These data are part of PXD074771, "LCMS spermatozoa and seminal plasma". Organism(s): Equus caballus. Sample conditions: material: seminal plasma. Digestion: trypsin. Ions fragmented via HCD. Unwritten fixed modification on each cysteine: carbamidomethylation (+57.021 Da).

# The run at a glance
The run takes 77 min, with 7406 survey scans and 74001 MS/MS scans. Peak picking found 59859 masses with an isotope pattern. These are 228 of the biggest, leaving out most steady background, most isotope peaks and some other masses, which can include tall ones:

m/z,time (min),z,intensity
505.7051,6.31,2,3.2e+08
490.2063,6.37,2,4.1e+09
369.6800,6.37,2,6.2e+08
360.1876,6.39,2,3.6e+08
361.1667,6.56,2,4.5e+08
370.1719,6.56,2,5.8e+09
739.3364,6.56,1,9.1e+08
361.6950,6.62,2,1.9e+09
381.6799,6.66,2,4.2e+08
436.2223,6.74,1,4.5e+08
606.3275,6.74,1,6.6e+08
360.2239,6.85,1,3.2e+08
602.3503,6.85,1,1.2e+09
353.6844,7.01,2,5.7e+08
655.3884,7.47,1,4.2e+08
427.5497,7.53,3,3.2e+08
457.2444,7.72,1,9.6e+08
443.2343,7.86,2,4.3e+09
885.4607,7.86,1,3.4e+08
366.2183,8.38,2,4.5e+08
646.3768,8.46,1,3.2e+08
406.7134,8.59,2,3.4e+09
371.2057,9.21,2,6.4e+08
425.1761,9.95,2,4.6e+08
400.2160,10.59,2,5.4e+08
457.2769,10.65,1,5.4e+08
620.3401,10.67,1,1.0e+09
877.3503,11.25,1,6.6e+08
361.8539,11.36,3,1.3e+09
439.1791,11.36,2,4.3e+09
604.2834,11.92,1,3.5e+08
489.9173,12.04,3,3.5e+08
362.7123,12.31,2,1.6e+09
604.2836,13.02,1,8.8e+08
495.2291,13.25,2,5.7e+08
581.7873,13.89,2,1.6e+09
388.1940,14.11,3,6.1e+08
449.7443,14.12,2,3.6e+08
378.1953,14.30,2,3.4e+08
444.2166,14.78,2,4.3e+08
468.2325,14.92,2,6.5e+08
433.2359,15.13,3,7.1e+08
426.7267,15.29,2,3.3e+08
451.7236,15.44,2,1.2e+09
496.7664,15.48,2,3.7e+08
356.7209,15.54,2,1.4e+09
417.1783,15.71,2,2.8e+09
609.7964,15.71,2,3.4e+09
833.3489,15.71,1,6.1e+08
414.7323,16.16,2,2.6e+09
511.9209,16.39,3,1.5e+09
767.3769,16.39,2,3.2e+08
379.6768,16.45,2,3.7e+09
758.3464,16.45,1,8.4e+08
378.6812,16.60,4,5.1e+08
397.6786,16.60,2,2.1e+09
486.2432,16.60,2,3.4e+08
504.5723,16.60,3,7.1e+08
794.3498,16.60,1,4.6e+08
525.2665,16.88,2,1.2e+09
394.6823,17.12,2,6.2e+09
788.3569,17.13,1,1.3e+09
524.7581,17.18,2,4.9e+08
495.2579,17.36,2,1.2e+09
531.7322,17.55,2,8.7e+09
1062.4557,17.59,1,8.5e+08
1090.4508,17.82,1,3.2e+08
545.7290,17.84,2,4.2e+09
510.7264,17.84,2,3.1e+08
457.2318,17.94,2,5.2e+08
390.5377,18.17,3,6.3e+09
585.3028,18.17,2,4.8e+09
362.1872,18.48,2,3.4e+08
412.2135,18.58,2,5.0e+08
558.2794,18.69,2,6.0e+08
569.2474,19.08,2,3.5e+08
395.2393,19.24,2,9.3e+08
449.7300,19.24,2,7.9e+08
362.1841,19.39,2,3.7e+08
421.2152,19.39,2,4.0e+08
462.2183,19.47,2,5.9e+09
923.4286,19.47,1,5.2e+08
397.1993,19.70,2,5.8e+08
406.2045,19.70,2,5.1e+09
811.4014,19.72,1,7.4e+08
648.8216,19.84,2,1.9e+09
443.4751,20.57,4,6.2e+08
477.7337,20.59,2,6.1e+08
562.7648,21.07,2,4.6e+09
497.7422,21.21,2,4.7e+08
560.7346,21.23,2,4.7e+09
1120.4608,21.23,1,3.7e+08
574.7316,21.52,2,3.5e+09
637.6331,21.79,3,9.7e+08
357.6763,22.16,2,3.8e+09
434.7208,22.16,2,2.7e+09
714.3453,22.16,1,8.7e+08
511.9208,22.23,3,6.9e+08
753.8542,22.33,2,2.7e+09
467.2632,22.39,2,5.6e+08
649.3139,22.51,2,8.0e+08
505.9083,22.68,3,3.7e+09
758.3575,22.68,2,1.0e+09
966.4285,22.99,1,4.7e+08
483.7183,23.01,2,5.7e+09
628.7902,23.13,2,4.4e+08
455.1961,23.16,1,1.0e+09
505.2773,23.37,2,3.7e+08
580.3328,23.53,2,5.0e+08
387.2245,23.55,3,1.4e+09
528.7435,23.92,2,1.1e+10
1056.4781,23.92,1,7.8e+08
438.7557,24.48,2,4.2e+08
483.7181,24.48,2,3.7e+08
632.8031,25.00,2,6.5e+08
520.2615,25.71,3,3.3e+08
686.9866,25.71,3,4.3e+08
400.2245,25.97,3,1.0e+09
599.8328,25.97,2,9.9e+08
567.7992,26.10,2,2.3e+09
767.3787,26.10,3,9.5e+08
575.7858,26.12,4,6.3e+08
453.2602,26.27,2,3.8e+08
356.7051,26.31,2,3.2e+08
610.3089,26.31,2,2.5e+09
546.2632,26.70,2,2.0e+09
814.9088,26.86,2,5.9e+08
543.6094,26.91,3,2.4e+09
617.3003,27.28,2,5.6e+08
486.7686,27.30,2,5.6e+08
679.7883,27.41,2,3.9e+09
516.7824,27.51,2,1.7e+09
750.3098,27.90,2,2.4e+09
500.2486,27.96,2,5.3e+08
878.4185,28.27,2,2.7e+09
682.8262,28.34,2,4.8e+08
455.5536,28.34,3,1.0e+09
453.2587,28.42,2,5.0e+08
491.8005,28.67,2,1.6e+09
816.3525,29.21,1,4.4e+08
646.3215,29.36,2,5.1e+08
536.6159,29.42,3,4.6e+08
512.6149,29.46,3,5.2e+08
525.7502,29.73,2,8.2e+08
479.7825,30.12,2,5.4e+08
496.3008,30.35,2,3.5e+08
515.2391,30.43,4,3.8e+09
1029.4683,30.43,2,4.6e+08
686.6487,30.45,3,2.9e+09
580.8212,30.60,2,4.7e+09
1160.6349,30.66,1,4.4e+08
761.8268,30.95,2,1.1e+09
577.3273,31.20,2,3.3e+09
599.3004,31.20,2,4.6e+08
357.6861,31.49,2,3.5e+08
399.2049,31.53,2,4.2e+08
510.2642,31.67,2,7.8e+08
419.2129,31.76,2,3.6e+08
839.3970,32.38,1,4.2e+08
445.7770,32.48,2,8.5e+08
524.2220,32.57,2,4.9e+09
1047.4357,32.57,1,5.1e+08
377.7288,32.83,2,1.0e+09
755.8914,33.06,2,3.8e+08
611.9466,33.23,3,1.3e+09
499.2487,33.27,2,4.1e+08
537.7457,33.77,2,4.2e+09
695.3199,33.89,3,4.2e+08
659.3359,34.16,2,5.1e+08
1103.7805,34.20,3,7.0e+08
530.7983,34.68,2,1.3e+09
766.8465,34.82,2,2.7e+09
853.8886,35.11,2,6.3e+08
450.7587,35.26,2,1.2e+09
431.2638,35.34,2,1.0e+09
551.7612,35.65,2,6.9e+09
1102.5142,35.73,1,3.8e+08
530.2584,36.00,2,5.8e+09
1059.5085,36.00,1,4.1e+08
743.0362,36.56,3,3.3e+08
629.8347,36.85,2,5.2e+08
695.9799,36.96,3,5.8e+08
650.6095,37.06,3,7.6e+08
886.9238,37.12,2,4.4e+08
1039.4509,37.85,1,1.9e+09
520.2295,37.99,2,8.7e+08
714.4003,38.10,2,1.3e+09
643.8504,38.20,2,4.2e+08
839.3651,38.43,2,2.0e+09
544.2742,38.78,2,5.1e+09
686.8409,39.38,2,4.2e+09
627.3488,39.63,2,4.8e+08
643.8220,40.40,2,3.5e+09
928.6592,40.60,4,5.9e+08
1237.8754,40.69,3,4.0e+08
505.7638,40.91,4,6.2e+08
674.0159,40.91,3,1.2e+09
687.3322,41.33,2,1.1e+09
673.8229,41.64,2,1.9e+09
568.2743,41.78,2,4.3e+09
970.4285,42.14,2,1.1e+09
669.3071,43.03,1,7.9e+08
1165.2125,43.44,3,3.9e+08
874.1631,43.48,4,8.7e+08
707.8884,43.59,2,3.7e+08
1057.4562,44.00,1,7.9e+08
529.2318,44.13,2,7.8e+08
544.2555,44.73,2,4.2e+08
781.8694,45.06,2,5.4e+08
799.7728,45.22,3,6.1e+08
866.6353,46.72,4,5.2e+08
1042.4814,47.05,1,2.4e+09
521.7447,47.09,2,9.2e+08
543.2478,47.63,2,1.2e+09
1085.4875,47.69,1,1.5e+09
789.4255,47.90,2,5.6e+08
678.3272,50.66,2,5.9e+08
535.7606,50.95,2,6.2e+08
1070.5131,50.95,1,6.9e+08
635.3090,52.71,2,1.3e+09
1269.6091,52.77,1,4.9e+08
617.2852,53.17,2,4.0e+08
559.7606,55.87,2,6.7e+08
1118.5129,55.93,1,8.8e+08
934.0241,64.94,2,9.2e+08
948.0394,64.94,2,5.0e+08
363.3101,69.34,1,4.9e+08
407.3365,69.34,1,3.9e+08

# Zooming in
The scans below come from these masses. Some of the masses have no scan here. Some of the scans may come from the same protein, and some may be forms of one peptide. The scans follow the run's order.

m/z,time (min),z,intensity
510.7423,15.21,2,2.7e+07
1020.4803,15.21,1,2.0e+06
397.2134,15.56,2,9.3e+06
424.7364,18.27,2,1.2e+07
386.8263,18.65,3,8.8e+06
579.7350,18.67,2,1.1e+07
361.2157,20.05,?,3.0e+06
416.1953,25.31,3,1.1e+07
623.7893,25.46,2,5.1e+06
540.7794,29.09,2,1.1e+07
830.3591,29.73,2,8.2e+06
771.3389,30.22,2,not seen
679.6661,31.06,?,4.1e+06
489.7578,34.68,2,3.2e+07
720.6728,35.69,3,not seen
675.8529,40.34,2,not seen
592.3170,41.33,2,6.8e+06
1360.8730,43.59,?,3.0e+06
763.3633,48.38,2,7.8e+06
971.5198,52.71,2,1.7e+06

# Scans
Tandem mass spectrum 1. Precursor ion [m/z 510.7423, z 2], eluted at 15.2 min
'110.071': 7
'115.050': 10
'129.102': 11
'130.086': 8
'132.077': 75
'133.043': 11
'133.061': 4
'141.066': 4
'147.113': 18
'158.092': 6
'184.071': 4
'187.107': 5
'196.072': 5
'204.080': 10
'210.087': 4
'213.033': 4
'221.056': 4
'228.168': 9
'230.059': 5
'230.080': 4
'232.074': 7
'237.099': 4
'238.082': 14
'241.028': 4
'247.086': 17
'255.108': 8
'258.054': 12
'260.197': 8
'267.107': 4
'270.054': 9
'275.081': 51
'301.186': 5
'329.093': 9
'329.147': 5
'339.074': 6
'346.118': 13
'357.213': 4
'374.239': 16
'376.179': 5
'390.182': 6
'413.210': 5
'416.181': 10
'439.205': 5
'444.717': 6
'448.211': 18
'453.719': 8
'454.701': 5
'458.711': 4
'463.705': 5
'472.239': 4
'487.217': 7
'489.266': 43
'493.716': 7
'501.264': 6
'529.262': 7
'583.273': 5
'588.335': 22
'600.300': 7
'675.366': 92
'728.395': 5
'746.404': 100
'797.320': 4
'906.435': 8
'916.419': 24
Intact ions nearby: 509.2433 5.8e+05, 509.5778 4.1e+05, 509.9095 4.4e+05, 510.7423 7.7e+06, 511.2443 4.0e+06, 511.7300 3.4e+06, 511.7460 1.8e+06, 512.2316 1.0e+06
Marked peaks:
* 129.102 = y1-H2O+
* 130.086 = y1-NH3+
* 133.043 = imm(C(cam))
* 147.113 = y1+
* 187.107 = int(SV)
* 204.080 = int(CA-CO)
* 232.074 = int(CA)
* 247.086 = a2+
* 258.054 = b2-NH3+
* 260.197 = y2+
* 275.081 = b2+
* 329.093 = b3-NH3+
* 329.147 = int(VDN)
* 346.118 = b3+
* 357.213 = y3-NH3+
* 374.239 = y3+
* 444.717 = y8-H2O++
* 453.719 = y8++
* 472.239 = y4-NH3+
* 489.266 = y4+
* 588.335 = y5+
* 675.366 = y6+
* 728.395 = y7-H2O+
* 746.404 = y7+
* 906.435 = y8+
Call: NCASVDNIK
Conf.: very strong, 99%
Protein: Prostate and testis expressed 1 (PATE1, F7AWN0)

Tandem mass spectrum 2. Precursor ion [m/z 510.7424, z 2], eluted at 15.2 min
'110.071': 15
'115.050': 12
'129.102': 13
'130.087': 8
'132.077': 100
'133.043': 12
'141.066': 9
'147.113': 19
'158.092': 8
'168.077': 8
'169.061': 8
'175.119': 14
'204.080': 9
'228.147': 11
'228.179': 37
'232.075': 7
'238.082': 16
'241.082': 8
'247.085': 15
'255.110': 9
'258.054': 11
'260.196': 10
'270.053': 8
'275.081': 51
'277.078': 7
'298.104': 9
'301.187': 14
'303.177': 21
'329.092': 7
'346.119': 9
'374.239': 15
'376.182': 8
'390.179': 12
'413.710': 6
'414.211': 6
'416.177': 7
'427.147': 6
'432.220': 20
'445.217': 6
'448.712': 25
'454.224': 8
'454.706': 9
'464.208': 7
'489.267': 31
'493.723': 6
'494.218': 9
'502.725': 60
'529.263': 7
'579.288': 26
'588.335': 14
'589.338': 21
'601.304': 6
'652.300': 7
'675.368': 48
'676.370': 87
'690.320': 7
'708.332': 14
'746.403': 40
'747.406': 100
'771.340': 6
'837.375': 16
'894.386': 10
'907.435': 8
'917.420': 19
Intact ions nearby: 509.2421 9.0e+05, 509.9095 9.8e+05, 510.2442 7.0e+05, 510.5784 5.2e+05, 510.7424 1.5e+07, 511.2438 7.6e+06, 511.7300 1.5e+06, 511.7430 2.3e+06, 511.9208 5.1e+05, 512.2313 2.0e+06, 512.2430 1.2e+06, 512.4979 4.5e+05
The same precursor as scan 1 and at about the same time. Recurring here: scan 1's b3+, y1+, y2+, y3+, y4+, y5+, y6+ and y7+.
Marked peaks:
* 129.102 = y1-H2O+
* 130.087 = y1-NH3+
* 133.043 = imm(C(cam))
* 147.113 = y1+
* 247.085 = a2+
* 258.054 = b2-NH3+
* 260.196 = y2+
* 275.081 = b2+
* 329.092 = b3-NH3+
* 346.119 = b3+
* 374.239 = y3+
* 416.177 = int(SVDN)
* 489.267 = y4+
* 588.335 = y5+
* 675.368 = y6+
* 746.403 = y7+
Call: NCASVDNIK
Conf.: very strong, 99%
Protein: Prostate and testis expressed 1 (PATE1, F7AWN0)
Probable second peptide in the scan: QGEEFEQR (2+), giving y1+ 175.119, y2+ 303.177, y3+ 432.220, y4+ 579.288, y5+ 708.332, y6+ 837.375

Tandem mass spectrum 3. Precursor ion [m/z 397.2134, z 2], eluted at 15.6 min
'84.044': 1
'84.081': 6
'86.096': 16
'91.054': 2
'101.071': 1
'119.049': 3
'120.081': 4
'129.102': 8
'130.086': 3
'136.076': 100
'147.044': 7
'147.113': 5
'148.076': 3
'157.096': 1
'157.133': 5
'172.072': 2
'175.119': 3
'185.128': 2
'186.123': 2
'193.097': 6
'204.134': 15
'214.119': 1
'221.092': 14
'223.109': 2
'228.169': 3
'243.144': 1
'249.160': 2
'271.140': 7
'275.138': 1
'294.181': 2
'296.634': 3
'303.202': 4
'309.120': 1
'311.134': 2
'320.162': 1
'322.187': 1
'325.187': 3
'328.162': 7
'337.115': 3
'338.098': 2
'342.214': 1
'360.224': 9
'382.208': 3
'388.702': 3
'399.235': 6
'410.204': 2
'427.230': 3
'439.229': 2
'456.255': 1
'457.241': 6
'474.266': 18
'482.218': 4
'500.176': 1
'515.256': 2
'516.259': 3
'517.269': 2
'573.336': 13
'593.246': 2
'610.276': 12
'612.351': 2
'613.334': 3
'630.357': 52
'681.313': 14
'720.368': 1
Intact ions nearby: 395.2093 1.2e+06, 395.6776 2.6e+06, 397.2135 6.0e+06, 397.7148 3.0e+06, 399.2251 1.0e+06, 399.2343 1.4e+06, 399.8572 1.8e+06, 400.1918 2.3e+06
Marked peaks:
* 84.081 = imm(K-NH3)
* 129.102 = y1-H2O+
* 130.086 = y1-NH3+
* 136.076 = imm(Y)
* 147.113 = y1+
* 157.096 = int(GV)
* 172.072 = int(NG)
* 186.123 = y2-H2O+
* 193.097 = a2+
* 204.134 = y2+
* 214.119 = int(VN)
* 221.092 = b2+
* 271.140 = int(GVN)
* 303.202 = y3+
* 320.162 = b3+
* 328.162 = int(GVNG)
* 342.214 = y4-H2O+
* 360.224 = y4+
* 388.702 = p-NH3++
* 457.241 = y5-NH3+
* 474.266 = y5+
* 573.336 = y6+
* 613.334 = y7-NH3+
* 630.357 = y7+
Call: YGVNGVGK
Conf.: very strong, 99%
Protein: Glia-derived nexin (LOC111771777, A0A9L0S3D0)

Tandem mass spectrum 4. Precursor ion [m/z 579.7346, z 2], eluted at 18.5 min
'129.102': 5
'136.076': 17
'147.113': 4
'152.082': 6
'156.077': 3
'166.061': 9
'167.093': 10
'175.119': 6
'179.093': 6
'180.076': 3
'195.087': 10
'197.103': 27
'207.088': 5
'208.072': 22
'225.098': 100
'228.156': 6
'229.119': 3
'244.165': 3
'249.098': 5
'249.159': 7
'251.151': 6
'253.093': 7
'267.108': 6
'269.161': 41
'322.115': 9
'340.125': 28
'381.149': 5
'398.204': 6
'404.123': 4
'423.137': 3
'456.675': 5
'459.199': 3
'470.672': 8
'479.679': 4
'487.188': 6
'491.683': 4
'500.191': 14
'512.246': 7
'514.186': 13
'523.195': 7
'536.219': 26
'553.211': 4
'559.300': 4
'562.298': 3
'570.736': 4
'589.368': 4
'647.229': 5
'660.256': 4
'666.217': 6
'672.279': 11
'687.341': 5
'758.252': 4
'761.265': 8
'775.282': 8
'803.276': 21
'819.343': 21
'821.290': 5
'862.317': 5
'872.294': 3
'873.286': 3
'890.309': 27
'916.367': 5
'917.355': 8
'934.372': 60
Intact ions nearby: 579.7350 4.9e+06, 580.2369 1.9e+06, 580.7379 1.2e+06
Marked peaks:
* 197.103 = a2+
* 207.088 = b2-H2O+
* 225.098 = b2+
* 249.098 = int(EH-H2O)
* 251.151 = y2-H2O+
* 253.093 = int(HD)
* 267.108 = int(EH)
* 269.161 = y2+
* 322.115 = b3-H2O+
* 340.125 = b3+
* 381.149 = int(NEH)
* 398.204 = y3+
* 404.123 = int(CNE)
* 512.246 = y4+
* 514.186 = b8++
* 536.219 = y8++
* 647.229 = b5+
* 672.279 = y5+
* 761.265 = b6+
* 819.343 = y6+
* 862.317 = a7+
* 872.294 = b7-H2O+
* 873.286 = b7-NH3+
* 890.309 = b7+
* 916.367 = y7-H2O+
* 934.372 = y7+
Call: SHDFCNEHL
Conf.: very strong, 99%
Protein: Prostate and testis expressed 1 (PATE1, F7AWN0)

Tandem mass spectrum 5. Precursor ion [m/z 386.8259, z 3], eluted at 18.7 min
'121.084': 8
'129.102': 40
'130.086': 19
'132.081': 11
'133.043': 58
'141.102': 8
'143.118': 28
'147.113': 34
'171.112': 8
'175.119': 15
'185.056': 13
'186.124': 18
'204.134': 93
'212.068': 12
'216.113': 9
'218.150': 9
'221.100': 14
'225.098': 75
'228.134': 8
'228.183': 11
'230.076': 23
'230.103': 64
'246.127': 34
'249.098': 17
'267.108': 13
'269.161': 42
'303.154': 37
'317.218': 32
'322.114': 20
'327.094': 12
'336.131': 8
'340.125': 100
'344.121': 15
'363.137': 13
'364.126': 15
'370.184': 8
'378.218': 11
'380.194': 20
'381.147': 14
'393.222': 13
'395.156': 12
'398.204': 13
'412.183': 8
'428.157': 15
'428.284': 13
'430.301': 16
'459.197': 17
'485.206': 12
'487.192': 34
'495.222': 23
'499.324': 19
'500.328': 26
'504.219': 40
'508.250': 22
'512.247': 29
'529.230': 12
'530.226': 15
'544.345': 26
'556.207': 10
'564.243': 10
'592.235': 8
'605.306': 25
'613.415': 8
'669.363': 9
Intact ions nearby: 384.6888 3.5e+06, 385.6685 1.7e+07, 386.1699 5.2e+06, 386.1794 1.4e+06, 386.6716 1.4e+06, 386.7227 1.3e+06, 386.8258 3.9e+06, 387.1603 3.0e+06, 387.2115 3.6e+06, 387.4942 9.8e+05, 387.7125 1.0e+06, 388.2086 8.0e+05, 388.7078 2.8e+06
The same neutral mass as scan 4, in a different charge state and at about the same time. The peaks in common include that scan's b2+, b3+, y2+, y3+ and y4+.
Marked peaks:
* 133.043 = imm(C(cam))
* 225.098 = b2+
* 269.161 = y2+
* 322.114 = b3-H2O+
* 340.125 = b3+
* 380.194 = y3-H2O+
* 381.147 = p-NH3+++
* 398.204 = y3+
* 459.197 = a4+
* 487.192 = b4+
* 495.222 = y4-NH3+
* 512.247 = y4+
Call: SHDFCNEHL
Conf.: very strong, 99%
Protein: Prostate and testis expressed 1 (PATE1, F7AWN0)
Probable second peptide in the scan: DNNLLGK (2+), giving y1+ 147.113, y2+ 204.134, b2+ 230.076, y3+ 317.218, b3+ 344.121, y4+ 430.301, y5+ 544.345

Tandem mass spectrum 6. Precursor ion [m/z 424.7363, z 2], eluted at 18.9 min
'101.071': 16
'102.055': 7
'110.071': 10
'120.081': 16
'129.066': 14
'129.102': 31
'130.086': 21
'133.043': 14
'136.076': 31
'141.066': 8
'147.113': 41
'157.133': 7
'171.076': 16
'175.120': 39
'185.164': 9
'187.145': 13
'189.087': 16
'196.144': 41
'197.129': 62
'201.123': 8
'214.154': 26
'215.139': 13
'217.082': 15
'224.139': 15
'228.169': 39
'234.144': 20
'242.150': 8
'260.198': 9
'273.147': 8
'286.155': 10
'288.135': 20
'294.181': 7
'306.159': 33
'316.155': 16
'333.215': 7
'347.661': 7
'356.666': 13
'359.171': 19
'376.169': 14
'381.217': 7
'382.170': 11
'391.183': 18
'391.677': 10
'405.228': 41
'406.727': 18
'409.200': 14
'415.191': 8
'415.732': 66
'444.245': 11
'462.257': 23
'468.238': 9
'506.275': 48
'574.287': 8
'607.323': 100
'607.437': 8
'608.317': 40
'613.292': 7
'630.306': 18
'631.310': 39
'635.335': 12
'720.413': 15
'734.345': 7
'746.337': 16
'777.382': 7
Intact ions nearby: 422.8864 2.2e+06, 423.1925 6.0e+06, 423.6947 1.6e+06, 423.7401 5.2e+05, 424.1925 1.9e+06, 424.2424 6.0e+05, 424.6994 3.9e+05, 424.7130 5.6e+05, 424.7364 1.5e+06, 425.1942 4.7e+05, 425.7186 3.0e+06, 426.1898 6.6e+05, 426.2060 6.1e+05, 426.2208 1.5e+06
Marked peaks:
* 101.071 = a1+
* 175.120 = y1+
* 214.154 = a2+
* 224.139 = b2-H2O+
* 242.150 = b2+
* 306.159 = y2+
* 405.228 = y3+
* 415.732 = p-H2O++
* 444.245 = b4+
* 506.275 = y4+
* 607.323 = y5+
* 720.413 = y6+
Call: QLTTVMR
Conf.: very strong, 99%
Protein: Glia-derived nexin (LOC111771777, A0A9L0S3D0)

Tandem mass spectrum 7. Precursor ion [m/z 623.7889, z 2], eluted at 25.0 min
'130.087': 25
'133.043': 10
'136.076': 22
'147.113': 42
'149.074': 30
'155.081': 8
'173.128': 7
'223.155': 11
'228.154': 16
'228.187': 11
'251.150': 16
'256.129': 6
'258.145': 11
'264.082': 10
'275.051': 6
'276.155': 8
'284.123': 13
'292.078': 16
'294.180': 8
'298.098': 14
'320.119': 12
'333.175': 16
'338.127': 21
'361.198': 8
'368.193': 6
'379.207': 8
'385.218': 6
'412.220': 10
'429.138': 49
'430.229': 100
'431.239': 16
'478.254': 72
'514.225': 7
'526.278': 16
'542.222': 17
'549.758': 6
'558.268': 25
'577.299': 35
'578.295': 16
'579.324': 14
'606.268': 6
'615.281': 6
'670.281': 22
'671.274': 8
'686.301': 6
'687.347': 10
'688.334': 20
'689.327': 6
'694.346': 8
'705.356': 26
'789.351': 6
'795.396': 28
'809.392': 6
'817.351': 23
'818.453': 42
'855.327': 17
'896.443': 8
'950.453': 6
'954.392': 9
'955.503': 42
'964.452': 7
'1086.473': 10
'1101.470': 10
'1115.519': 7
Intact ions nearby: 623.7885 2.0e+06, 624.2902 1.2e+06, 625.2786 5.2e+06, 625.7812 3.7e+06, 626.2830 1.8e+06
Marked peaks:
* 130.087 = y1-NH3+
* 133.043 = imm(C(cam))
* 147.113 = y1+
* 155.081 = int(PG)
* 223.155 = int(HL-CO)
* 251.150 = int(HL)
* 258.145 = y2-H2O+
* 264.082 = a2+
* 276.155 = y2+
* 284.123 = int(PGE)
* 292.078 = b2+
* 298.098 = int(CH)
* 333.175 = y3+
* 379.207 = int(HLQ)
* 412.220 = y4-H2O+
* 429.138 = b3+
* 430.229 = y4+
* 478.254 = y8++
* 514.225 = a4+
* 526.278 = int(HLQF)
* 542.222 = b4+
* 549.758 = y9-NH3++
* 558.268 = y9++
* 577.299 = y5+
* 615.281 = p-NH3++
* 670.281 = b5+
* 687.347 = y6-H2O+
* 688.334 = y6-NH3+
* 705.356 = y6+
* 789.351 = a6+
* 817.351 = b6+
* 954.392 = b8-NH3+
* 955.503 = y8+
* 1115.519 = y9+
Call: MCHLQFPGEK
Conf.: very strong, 99%
Protein: Prostate and testis expressed 1 (PATE1, F7AWN0)

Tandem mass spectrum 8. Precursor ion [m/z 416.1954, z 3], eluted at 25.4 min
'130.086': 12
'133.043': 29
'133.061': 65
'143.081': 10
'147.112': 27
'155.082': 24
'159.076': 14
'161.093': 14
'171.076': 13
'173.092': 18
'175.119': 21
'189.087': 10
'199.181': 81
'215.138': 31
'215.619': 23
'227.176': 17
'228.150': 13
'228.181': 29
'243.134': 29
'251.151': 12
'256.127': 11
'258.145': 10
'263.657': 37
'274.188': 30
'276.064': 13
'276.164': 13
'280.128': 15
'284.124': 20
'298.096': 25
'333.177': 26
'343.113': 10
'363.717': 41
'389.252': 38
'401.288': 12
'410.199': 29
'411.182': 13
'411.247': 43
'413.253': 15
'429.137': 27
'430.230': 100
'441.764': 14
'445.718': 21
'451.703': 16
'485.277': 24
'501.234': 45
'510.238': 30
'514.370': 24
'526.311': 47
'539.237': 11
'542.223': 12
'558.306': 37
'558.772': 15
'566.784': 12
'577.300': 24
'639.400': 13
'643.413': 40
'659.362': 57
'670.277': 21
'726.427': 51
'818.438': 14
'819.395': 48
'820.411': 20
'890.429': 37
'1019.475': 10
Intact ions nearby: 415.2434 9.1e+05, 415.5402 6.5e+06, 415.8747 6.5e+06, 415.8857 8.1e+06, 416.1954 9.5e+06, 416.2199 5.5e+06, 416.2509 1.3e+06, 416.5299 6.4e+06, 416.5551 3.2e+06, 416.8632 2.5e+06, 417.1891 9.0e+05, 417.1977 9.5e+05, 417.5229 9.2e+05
The same neutral mass as scan 7, in a different charge state and at about the same time. Shared peaks include that scan's b3+, b4+, b5+, y1+, y3+, y4+ and y5+.
Marked peaks:
* 130.086 = y1-NH3+
* 133.043 = imm(C(cam))
* 147.112 = y1+
* 215.619 = y4++
* 258.145 = y2-H2O+
* 333.177 = y3+
* 410.199 = p-H2O+++
* 429.137 = b3+
* 430.230 = y4+
* 542.223 = b4+
* 577.300 = y5+
* 670.277 = b5+
* 818.438 = y7+
Call: MCHLQFPGEK
Conf.: very strong, 99%
Protein: Prostate and testis expressed 1 (PATE1, F7AWN0)
Probable second peptide in the scan: LLEACTFHRV (3+), giving b2+ 227.176, y2+ 274.188, y3+ 411.247, y5+ 659.362, y6+ 819.395, y7+ 890.429, y8+ 1019.475

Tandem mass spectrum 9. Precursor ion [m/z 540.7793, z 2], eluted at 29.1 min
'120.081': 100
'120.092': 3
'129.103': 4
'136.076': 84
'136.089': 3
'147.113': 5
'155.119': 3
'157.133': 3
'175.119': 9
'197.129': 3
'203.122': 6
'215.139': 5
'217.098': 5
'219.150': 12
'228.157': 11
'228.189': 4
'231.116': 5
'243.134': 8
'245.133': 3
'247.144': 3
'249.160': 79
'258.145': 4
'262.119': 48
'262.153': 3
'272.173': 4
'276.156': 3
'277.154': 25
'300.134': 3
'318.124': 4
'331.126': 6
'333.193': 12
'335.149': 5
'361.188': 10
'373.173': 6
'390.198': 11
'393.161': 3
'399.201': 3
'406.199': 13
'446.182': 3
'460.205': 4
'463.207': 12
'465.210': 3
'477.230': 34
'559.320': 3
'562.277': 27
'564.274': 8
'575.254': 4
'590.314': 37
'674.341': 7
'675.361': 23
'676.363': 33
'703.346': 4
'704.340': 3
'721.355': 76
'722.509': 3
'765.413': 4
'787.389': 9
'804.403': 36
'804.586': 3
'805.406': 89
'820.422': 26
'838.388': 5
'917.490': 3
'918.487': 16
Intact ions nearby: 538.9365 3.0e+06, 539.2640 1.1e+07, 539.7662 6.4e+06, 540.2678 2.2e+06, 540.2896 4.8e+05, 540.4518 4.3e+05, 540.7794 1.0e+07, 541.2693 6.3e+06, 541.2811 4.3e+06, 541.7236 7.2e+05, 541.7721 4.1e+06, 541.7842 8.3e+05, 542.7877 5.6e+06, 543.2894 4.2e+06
Marked peaks:
* 136.076 = imm(Y)
* 175.119 = y1+
* 249.160 = a2+
* 277.154 = b2+
* 318.124 = y2-NH3+
* 335.149 = y2+
* 406.199 = b3+
* 446.182 = y3-NH3+
* 463.207 = y3+
* 562.277 = y4+
* 675.361 = y5+
* 804.403 = y6+
* 917.490 = y7+
Call: YLEIVQCR
Conf.: very strong, 99%
Protein: Prostate and testis expressed 1 (PATE1, F7AWN0)

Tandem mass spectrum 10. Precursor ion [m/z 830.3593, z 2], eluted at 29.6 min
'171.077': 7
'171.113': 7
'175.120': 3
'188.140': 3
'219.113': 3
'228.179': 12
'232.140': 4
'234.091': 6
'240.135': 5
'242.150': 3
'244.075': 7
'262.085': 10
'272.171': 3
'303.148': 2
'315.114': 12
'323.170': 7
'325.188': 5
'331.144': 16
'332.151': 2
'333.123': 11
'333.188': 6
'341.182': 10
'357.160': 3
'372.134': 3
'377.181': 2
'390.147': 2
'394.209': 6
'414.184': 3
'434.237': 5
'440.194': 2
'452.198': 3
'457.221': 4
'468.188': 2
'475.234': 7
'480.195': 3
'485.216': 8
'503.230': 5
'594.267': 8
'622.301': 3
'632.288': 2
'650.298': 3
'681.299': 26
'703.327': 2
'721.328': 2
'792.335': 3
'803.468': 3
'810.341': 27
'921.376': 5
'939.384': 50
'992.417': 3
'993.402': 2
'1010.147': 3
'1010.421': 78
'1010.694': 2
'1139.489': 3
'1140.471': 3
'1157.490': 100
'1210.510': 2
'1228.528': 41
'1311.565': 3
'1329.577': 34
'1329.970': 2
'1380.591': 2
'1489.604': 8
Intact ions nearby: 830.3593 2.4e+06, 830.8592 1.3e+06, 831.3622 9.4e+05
Marked peaks:
* 171.113 = b2+
* 175.120 = y1+
* 219.113 = int(AF)
* 232.140 = y2+
* 234.091 = int(CT-CO)
* 244.075 = int(CT-H2O)
* 262.085 = int(CT)
* 303.148 = a3+
* 315.114 = int(CTA-H2O)
* 331.144 = b3+
* 333.123 = int(CTA)
* 333.188 = y3+
* 414.184 = b4-H2O+
* 434.237 = y4+
* 475.234 = a5+
* 480.195 = int(CTAF)
* 485.216 = b5-H2O+
* 503.230 = b5+
* 594.267 = y5+
* 622.301 = a6+
* 632.288 = b6-H2O+
* 650.298 = b6+
* 681.299 = y6+
* 703.327 = b7-H2O+
* 721.328 = b7+
* 792.335 = y7-H2O+
* 810.341 = y7+
* 921.376 = y8-H2O+
* 939.384 = y8+
* 992.417 = y9-H2O+
* 993.402 = y9-NH3+
* 1010.421 = y9+
* 1139.489 = y10-H2O+
* 1140.471 = y10-NH3+
* 1157.490 = y10+
* 1210.510 = y11-H2O+
* 1228.528 = y11+
* 1311.565 = y12-H2O+
* 1329.577 = y12+
* 1489.604 = y13+
Call: GICTAFAEESCTTGR
Conf.: very strong, 99%
Protein: Prostate and testis expressed 1 (PATE1, F7AWN0)

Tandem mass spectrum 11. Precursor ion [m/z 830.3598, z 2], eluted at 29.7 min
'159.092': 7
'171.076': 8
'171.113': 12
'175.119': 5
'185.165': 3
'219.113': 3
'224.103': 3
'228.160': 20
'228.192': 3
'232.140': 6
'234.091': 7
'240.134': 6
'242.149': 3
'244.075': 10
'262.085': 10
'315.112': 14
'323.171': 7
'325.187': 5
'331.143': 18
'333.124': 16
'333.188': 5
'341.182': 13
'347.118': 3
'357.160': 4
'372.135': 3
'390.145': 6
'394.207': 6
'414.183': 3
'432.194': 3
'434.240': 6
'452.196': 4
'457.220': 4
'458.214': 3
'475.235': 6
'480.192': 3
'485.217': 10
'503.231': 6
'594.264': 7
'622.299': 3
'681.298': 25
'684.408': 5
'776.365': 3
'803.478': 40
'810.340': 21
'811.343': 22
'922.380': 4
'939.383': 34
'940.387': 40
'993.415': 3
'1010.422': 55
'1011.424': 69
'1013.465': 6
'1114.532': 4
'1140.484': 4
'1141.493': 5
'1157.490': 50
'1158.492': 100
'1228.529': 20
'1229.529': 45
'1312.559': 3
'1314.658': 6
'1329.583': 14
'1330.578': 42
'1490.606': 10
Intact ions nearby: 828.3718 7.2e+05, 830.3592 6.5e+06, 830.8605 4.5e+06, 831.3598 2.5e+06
Same precursor as scan 10 and at about the same time. Recurring here: that scan's y5+, y6+, y7+, y8+, y9+, y10+, y11+ and y12+.
Marked peaks:
* 171.113 = b2+
* 175.119 = y1+
* 232.140 = y2+
* 315.112 = int(CTA-H2O)
* 331.143 = b3+
* 333.124 = int(CTA)
* 333.188 = y3+
* 414.183 = b4-H2O+
* 432.194 = b4+
* 434.240 = y4+
* 475.235 = a5+
* 480.192 = int(CTAF)
* 485.217 = b5-H2O+
* 503.231 = b5+
* 594.264 = y5+
* 681.298 = y6+
* 810.340 = y7+
* 811.343 = y7+ M+1
* 939.383 = y8+
* 940.387 = y8+ M+1
* 1010.422 = y9+
* 1011.424 = y9+ M+1
* 1157.490 = y10+
* 1228.529 = y11+
* 1312.559 = y12-NH3+
* 1329.583 = y12+
Call: GICTAFAEESCTTGR
Conf.: very strong, 99%
Protein: Prostate and testis expressed 1 (PATE1, F7AWN0)

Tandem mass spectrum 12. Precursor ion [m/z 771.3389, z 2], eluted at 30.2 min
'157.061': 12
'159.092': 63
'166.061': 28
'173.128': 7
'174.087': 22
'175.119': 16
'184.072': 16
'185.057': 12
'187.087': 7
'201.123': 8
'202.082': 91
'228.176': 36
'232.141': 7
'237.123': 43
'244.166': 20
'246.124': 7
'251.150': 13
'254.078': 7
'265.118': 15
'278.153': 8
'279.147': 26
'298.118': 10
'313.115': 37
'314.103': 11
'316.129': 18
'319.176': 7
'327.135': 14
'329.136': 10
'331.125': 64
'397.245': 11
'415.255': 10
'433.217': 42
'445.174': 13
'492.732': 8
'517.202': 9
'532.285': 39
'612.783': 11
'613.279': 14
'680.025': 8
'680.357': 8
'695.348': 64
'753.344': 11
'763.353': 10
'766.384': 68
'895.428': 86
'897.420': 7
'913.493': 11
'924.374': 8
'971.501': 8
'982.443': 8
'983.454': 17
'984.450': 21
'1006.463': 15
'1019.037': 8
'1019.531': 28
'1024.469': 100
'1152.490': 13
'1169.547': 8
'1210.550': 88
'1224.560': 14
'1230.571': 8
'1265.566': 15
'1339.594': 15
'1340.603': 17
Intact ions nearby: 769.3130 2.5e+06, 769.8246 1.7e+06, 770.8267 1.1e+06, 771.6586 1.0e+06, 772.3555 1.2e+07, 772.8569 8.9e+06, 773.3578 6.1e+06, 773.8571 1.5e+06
Marked peaks:
* 159.092 = imm(W)
* 174.087 = a2+
* 175.119 = y1+
* 184.072 = b2-H2O+
* 185.057 = b2-NH3+
* 202.082 = b2+
* 232.141 = y2+
* 298.118 = int(EW-H2O)
* 313.115 = b3-H2O+
* 316.129 = int(EW)
* 319.176 = y3+
* 331.125 = b3+
* 433.217 = y4+
* 445.174 = int(EWE)
* 517.202 = b4+
* 532.285 = y5+
* 695.348 = y6+
* 766.384 = y7+
* 895.428 = y8+
* 1006.463 = y9-H2O+
* 1024.469 = y9+
* 1210.550 = y10+
* 1339.594 = y11+
* 1340.603 = y11+ M+1
Call: NSEWEEAYVNSGR as its M+1 isotope
Conf.: very strong, 99%
Protein: PMIS2 transmembrane protein (LOC102150892, A0A9L0TP34)

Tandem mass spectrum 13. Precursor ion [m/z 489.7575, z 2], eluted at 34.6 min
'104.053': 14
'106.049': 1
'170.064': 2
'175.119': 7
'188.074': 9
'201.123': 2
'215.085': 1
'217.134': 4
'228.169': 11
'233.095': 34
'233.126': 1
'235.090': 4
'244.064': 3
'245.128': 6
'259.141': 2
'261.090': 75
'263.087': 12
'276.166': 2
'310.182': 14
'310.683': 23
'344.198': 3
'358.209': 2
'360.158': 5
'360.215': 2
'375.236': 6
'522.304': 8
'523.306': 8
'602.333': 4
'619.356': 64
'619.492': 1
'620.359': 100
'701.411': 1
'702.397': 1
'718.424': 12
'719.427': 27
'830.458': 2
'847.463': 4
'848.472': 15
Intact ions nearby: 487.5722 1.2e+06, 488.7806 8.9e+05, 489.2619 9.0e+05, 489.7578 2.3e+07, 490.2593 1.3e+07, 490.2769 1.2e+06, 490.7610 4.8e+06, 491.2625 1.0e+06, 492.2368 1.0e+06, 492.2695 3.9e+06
Marked peaks:
* 104.053 = imm(M)
* 175.119 = y1+
* 201.123 = int(VT)
* 217.134 = int(PF-CO)
* 233.095 = a2+
* 245.128 = int(PF)
* 259.141 = y2-NH3+
* 261.090 = b2+
* 276.166 = y2+
* 310.182 = y5++
* 344.198 = int(VPF)
* 358.209 = y3-NH3+
* 360.158 = b3+
* 375.236 = y3+
* 522.304 = y4+
* 602.333 = y5-NH3+
* 619.356 = y5+
* 718.424 = y6+
* 847.463 = y7+
Call: MEVPFVTR
Conf.: very strong, 99%
Protein: Glia-derived nexin (LOC111771777, A0A9L0S3D0)

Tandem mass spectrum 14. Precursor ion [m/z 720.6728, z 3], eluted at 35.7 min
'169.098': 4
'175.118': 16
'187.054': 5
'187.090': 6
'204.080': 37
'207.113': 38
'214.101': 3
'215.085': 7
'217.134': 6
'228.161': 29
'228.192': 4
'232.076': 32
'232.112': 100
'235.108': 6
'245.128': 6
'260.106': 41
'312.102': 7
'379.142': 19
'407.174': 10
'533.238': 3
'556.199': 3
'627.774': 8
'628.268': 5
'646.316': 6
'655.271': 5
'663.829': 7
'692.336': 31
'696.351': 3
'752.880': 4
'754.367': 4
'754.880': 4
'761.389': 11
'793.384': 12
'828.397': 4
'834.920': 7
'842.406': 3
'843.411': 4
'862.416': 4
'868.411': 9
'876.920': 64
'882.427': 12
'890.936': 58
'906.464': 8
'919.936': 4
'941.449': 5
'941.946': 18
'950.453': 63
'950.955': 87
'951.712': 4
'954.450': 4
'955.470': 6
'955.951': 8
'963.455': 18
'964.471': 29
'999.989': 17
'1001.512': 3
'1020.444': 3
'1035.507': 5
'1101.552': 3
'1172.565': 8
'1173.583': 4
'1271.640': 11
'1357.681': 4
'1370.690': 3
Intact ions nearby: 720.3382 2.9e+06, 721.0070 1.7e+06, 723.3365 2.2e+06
Marked peaks:
* 175.118 = y1+
* 207.113 = a2+
* 235.108 = b2+
* 533.238 = y4+
* 627.774 = b11++
* 646.316 = y5+
* 793.384 = y6+
* 862.416 = y14++
* 906.464 = y7+
* 919.936 = y15++
* 954.450 = y16-H2O++
* 963.455 = y16++
* 1035.507 = y8+
* 1172.565 = y9+
* 1271.640 = y10+
* 1370.690 = y11+
Call: SFSDSEHVVHEIFINEDR
Conf.: very strong, 99%
Protein: Prostate and testis expressed 1 (PATE1, F7AWN0)

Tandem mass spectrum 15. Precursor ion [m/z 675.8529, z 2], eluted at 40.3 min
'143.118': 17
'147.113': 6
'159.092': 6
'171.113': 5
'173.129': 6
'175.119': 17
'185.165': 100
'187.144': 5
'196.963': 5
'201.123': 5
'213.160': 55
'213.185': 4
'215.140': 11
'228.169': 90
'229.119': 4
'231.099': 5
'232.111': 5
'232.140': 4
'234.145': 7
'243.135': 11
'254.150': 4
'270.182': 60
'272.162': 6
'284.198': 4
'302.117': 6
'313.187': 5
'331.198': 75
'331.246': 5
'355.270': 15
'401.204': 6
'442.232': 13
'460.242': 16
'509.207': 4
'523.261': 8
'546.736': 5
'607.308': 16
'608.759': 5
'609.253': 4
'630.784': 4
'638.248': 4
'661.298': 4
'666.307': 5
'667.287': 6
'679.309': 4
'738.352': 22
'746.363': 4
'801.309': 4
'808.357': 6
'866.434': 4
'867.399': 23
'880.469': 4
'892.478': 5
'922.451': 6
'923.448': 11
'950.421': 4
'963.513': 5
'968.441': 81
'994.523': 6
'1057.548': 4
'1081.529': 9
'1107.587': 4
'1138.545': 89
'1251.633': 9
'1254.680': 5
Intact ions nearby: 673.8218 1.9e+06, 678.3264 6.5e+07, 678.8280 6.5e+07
Marked peaks:
* 143.118 = int(LG-CO)
* 147.113 = y1+
* 171.113 = int(LG)
* 185.165 = a2+
* 187.144 = int(IT-CO)
* 213.160 = b2+
* 215.140 = int(IT)
* 231.099 = int(TE)
* 234.145 = y2+
* 254.150 = int(GIT-H2O)
* 270.182 = b3+
* 272.162 = int(GIT)
* 284.198 = int(LGI)
* 313.187 = y3-H2O+
* 331.198 = y3+
* 401.204 = int(GITE)
* 442.232 = y4-H2O+
* 460.242 = y4+
* 509.207 = int(TEMF)
* 607.308 = y5+
* 738.352 = y6+
* 867.399 = y7+
* 950.421 = y8-H2O+
* 968.441 = y8+
* 1081.529 = y9+
* 1138.545 = y10+
* 1251.633 = y11+
Call: VLGITEMFEPSK
Conf.: very strong, 99%
Protein: Glia-derived nexin (LOC111771777, A0A9L0S3D0)

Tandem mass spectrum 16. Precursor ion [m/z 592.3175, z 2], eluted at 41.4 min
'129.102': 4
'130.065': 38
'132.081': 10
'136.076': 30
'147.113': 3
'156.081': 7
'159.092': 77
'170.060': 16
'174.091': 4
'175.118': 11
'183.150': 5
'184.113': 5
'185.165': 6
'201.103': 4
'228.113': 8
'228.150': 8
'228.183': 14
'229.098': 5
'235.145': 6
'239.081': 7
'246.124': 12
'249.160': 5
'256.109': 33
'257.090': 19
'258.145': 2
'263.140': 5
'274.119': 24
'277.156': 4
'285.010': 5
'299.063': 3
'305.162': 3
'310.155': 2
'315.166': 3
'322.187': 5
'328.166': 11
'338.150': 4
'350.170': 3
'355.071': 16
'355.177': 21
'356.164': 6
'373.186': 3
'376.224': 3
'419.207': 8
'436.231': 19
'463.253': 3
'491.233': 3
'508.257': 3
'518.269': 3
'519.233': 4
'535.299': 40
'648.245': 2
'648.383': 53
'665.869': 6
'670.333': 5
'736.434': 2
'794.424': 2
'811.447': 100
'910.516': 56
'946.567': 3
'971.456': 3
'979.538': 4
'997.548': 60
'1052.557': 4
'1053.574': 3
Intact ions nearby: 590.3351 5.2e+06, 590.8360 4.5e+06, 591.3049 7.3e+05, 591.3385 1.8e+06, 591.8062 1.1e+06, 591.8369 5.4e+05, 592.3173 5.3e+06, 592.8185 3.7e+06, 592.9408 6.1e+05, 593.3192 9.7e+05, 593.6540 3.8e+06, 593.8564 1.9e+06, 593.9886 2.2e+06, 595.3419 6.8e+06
Marked peaks:
* 136.076 = imm(Y)
* 159.092 = imm(W)
* 175.118 = y1+
* 235.145 = int(VY-CO)
* 246.124 = a2+
* 249.160 = int(YL-CO)
* 256.109 = b2-H2O+
* 263.140 = int(VY)
* 274.119 = b2+
* 277.156 = int(YL)
* 305.162 = y2-NH3+
* 322.187 = y2+
* 350.170 = int(SVY)
* 355.177 = b3-H2O+
* 373.186 = b3+
* 376.224 = int(VYL)
* 419.207 = y3-NH3+
* 436.231 = y3+
* 463.253 = int(SVYL)
* 518.269 = y4-NH3+
* 535.299 = y4+
* 648.383 = y5+
* 794.424 = y6-NH3+
* 811.447 = y6+
* 910.516 = y7+
* 979.538 = y8-H2O+
* 997.548 = y8+
Call: WSVYLVNFR
Conf.: very strong, 99%
Protein: Prostate and testis expressed 1 (PATE1, F7AWN0)

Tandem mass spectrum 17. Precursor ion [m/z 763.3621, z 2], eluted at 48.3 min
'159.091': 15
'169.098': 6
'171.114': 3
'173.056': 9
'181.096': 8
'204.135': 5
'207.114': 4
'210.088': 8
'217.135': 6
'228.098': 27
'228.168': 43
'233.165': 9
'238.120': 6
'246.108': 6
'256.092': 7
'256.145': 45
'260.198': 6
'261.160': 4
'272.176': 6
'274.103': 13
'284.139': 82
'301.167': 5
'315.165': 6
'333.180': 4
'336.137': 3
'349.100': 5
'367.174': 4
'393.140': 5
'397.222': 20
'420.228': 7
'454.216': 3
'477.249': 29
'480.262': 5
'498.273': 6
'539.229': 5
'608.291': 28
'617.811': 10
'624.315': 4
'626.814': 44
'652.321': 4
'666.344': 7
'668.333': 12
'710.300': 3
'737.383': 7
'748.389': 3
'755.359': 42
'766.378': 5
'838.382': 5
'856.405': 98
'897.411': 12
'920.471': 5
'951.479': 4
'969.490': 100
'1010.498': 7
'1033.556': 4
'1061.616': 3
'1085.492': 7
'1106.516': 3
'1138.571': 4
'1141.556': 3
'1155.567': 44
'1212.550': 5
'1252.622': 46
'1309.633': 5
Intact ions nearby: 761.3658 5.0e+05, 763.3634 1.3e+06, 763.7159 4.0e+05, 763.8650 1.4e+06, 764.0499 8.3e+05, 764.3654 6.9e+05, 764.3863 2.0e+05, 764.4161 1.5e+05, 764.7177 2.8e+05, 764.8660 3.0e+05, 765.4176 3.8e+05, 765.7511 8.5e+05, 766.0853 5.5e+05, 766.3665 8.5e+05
Marked peaks:
* 159.091 = imm(W)
* 173.056 = b2+
* 246.108 = a3+
* 256.092 = b3-H2O+
* 256.145 = int(PW-CO)
* 260.198 = y2+
* 274.103 = b3+
* 284.139 = int(PW)
* 336.137 = int(FMG)
* 349.100 = int(MGC)
* 397.222 = int(PWL)
* 420.228 = y3+
* 477.249 = y4+
* 498.273 = int(TPWL)
* 539.229 = b5-H2O+
* 608.291 = y5+
* 617.811 = y10-H2O++
* 626.814 = y10++
* 668.333 = y11-H2O++
* 755.359 = y6+
* 856.405 = y7+
* 951.479 = y8-H2O+
* 969.490 = y8+
* 1155.567 = y9+
* 1252.622 = y10+
Call: DGTPWLTFMGCLK
Conf.: very strong, 99%
Protein: Prostate and testis expressed 1 (PATE1, F7AWN0)
Probable second peptide in the scan: FIYNDLITPAMICAGYLEGK (3+), giving y2+ 204.135, b2+ 261.160, y3+ 333.180, y6+ 666.344, y7+ 737.383, b6+ 766.378, y8+ 897.411, y9+ 1010.498, y12+ 1309.633

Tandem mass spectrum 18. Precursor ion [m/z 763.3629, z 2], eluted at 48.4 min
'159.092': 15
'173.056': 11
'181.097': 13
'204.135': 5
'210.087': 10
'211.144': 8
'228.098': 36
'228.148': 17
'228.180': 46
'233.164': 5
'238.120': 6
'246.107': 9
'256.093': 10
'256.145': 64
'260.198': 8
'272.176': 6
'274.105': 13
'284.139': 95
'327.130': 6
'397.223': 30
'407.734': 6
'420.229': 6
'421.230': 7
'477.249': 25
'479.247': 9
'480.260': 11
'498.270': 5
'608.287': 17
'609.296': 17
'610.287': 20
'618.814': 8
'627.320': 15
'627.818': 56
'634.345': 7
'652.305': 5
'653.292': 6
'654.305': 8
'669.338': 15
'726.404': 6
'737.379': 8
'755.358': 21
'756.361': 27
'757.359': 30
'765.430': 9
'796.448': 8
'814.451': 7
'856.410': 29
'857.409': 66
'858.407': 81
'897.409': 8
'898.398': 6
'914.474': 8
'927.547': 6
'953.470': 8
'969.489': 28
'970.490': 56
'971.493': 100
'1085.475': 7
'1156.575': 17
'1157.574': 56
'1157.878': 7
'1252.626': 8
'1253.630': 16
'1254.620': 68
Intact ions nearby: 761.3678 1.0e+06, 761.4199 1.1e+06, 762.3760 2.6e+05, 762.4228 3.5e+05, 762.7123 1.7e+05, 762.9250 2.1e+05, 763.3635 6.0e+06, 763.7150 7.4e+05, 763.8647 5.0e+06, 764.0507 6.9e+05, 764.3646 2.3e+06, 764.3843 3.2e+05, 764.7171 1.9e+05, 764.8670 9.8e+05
Same precursor as scan 17 and at about the same time. Recurring here: scan 17's y2+, y3+, y4+, y5+, y6+, y7+, y8+ and y10+.
Marked peaks:
* 159.092 = imm(W)
* 173.056 = b2+
* 246.107 = a3+
* 256.093 = b3-H2O+
* 260.198 = y2+
* 274.105 = b3+
* 420.229 = y3+
* 477.249 = y4+
* 608.287 = y5+
* 652.305 = b6-H2O+
* 755.358 = y6+
* 856.410 = y7+
* 969.489 = y8+
* 1252.626 = y10+
Call: DGTPWLTFMGCLK
Conf.: very strong, 99%
Protein: Prostate and testis expressed 1 (PATE1, F7AWN0)

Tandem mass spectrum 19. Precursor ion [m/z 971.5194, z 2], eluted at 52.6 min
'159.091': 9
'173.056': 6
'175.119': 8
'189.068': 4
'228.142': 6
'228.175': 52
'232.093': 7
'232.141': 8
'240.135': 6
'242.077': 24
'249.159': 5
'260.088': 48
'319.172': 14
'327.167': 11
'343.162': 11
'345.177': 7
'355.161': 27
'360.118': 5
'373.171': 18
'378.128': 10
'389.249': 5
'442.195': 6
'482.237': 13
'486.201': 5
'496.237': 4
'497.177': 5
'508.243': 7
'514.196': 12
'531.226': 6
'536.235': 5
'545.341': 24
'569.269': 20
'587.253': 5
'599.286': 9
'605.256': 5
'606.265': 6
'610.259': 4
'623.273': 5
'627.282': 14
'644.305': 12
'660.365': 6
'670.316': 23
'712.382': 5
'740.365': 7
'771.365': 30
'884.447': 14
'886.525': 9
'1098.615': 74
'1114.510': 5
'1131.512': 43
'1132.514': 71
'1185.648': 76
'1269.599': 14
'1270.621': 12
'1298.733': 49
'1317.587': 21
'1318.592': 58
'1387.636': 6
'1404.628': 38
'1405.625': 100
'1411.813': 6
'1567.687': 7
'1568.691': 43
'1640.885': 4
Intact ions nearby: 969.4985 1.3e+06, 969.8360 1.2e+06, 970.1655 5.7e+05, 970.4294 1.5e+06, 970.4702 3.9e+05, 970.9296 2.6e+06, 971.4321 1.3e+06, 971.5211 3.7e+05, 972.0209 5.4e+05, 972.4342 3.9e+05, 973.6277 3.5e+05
Marked peaks:
* 175.119 = y1+
* 189.068 = b2+
* 343.162 = int(IDN)
* 389.249 = y3+
* 514.196 = b5-NH3+
* 531.226 = b5+
* 545.341 = y5+
* 627.282 = b6-NH3+
* 644.305 = b6+
* 660.365 = y6+
* 740.365 = b7-NH3+
* 1098.615 = y10+
* 1185.648 = y11+
* 1298.733 = y12+
* 1411.813 = y13+
* 1640.885 = y15+
Call: GMIDNLLSPDLIDGVLTR
Conf.: very strong, 99%
Protein: Glia-derived nexin (LOC111771777, A0A9L0S3D0)
Probable second peptide in the scan: DGSLYSWCSLTTSYSGR (2+), giving b2+ 173.056, y2+ 232.141, b3+ 260.088, y3+ 319.172, b4+ 373.171, y4+ 482.237, b5+ 536.235, y5+ 569.269, y6+ 670.316, y7+ 771.365, y8+ 884.447, y10+ 1131.512, y11+ 1317.587, y12+ 1404.628, y13+ 1567.687

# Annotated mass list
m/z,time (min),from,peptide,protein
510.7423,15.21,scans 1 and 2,NCASVDNIK,PATE1
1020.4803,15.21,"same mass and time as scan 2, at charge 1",NCASVDNIK,PATE1
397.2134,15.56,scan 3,YGVNGVGK,Glia-derived nexin (A0A9L0S3D0)
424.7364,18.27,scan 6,QLTTVMR,Glia-derived nexin (A0A9L0S3D0)
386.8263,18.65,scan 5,SHDFCNEHL,PATE1
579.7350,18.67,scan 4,SHDFCNEHL,PATE1
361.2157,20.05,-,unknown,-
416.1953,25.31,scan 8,MCHLQFPGEK,PATE1
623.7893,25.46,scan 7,MCHLQFPGEK,PATE1
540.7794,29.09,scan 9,YLEIVQCR,PATE1
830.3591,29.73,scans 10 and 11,GICTAFAEESCTTGR,PATE1
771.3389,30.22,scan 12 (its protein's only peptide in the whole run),NSEWEEAYVNSGR as its M+1 isotope,PMIS2 transmembrane protein (A0A9L0TP34) (rests on one peptide)
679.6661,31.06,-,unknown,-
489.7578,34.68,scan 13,MEVPFVTR,Glia-derived nexin (A0A9L0S3D0)
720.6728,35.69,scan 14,SFSDSEHVVHEIFINEDR,PATE1
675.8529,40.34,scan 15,VLGITEMFEPSK,Glia-derived nexin (A0A9L0S3D0)
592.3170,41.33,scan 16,WSVYLVNFR,PATE1
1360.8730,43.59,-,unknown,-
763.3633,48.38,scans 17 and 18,DGTPWLTFMGCLK,PATE1
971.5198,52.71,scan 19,GMIDNLLSPDLIDGVLTR,Glia-derived nexin (A0A9L0S3D0)

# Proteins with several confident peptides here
- Scans 1, 2, 4, 5, 7, 8, 9, 10, 11, 14, 16, 17 and 18: 8 peptides of Prostate and testis expressed 1 (PATE1, F7AWN0). These scans cover residues 22-57, 63-77, 82-112 and 116-124 of its 124 residues.
- Scans 3, 6, 13, 15 and 19: 5 peptides of Glia-derived nexin (LOC111771777, A0A9L0S3D0). These scans cover residues 108-122, 154-161, 195-212 and 342-353 of its 429 residues.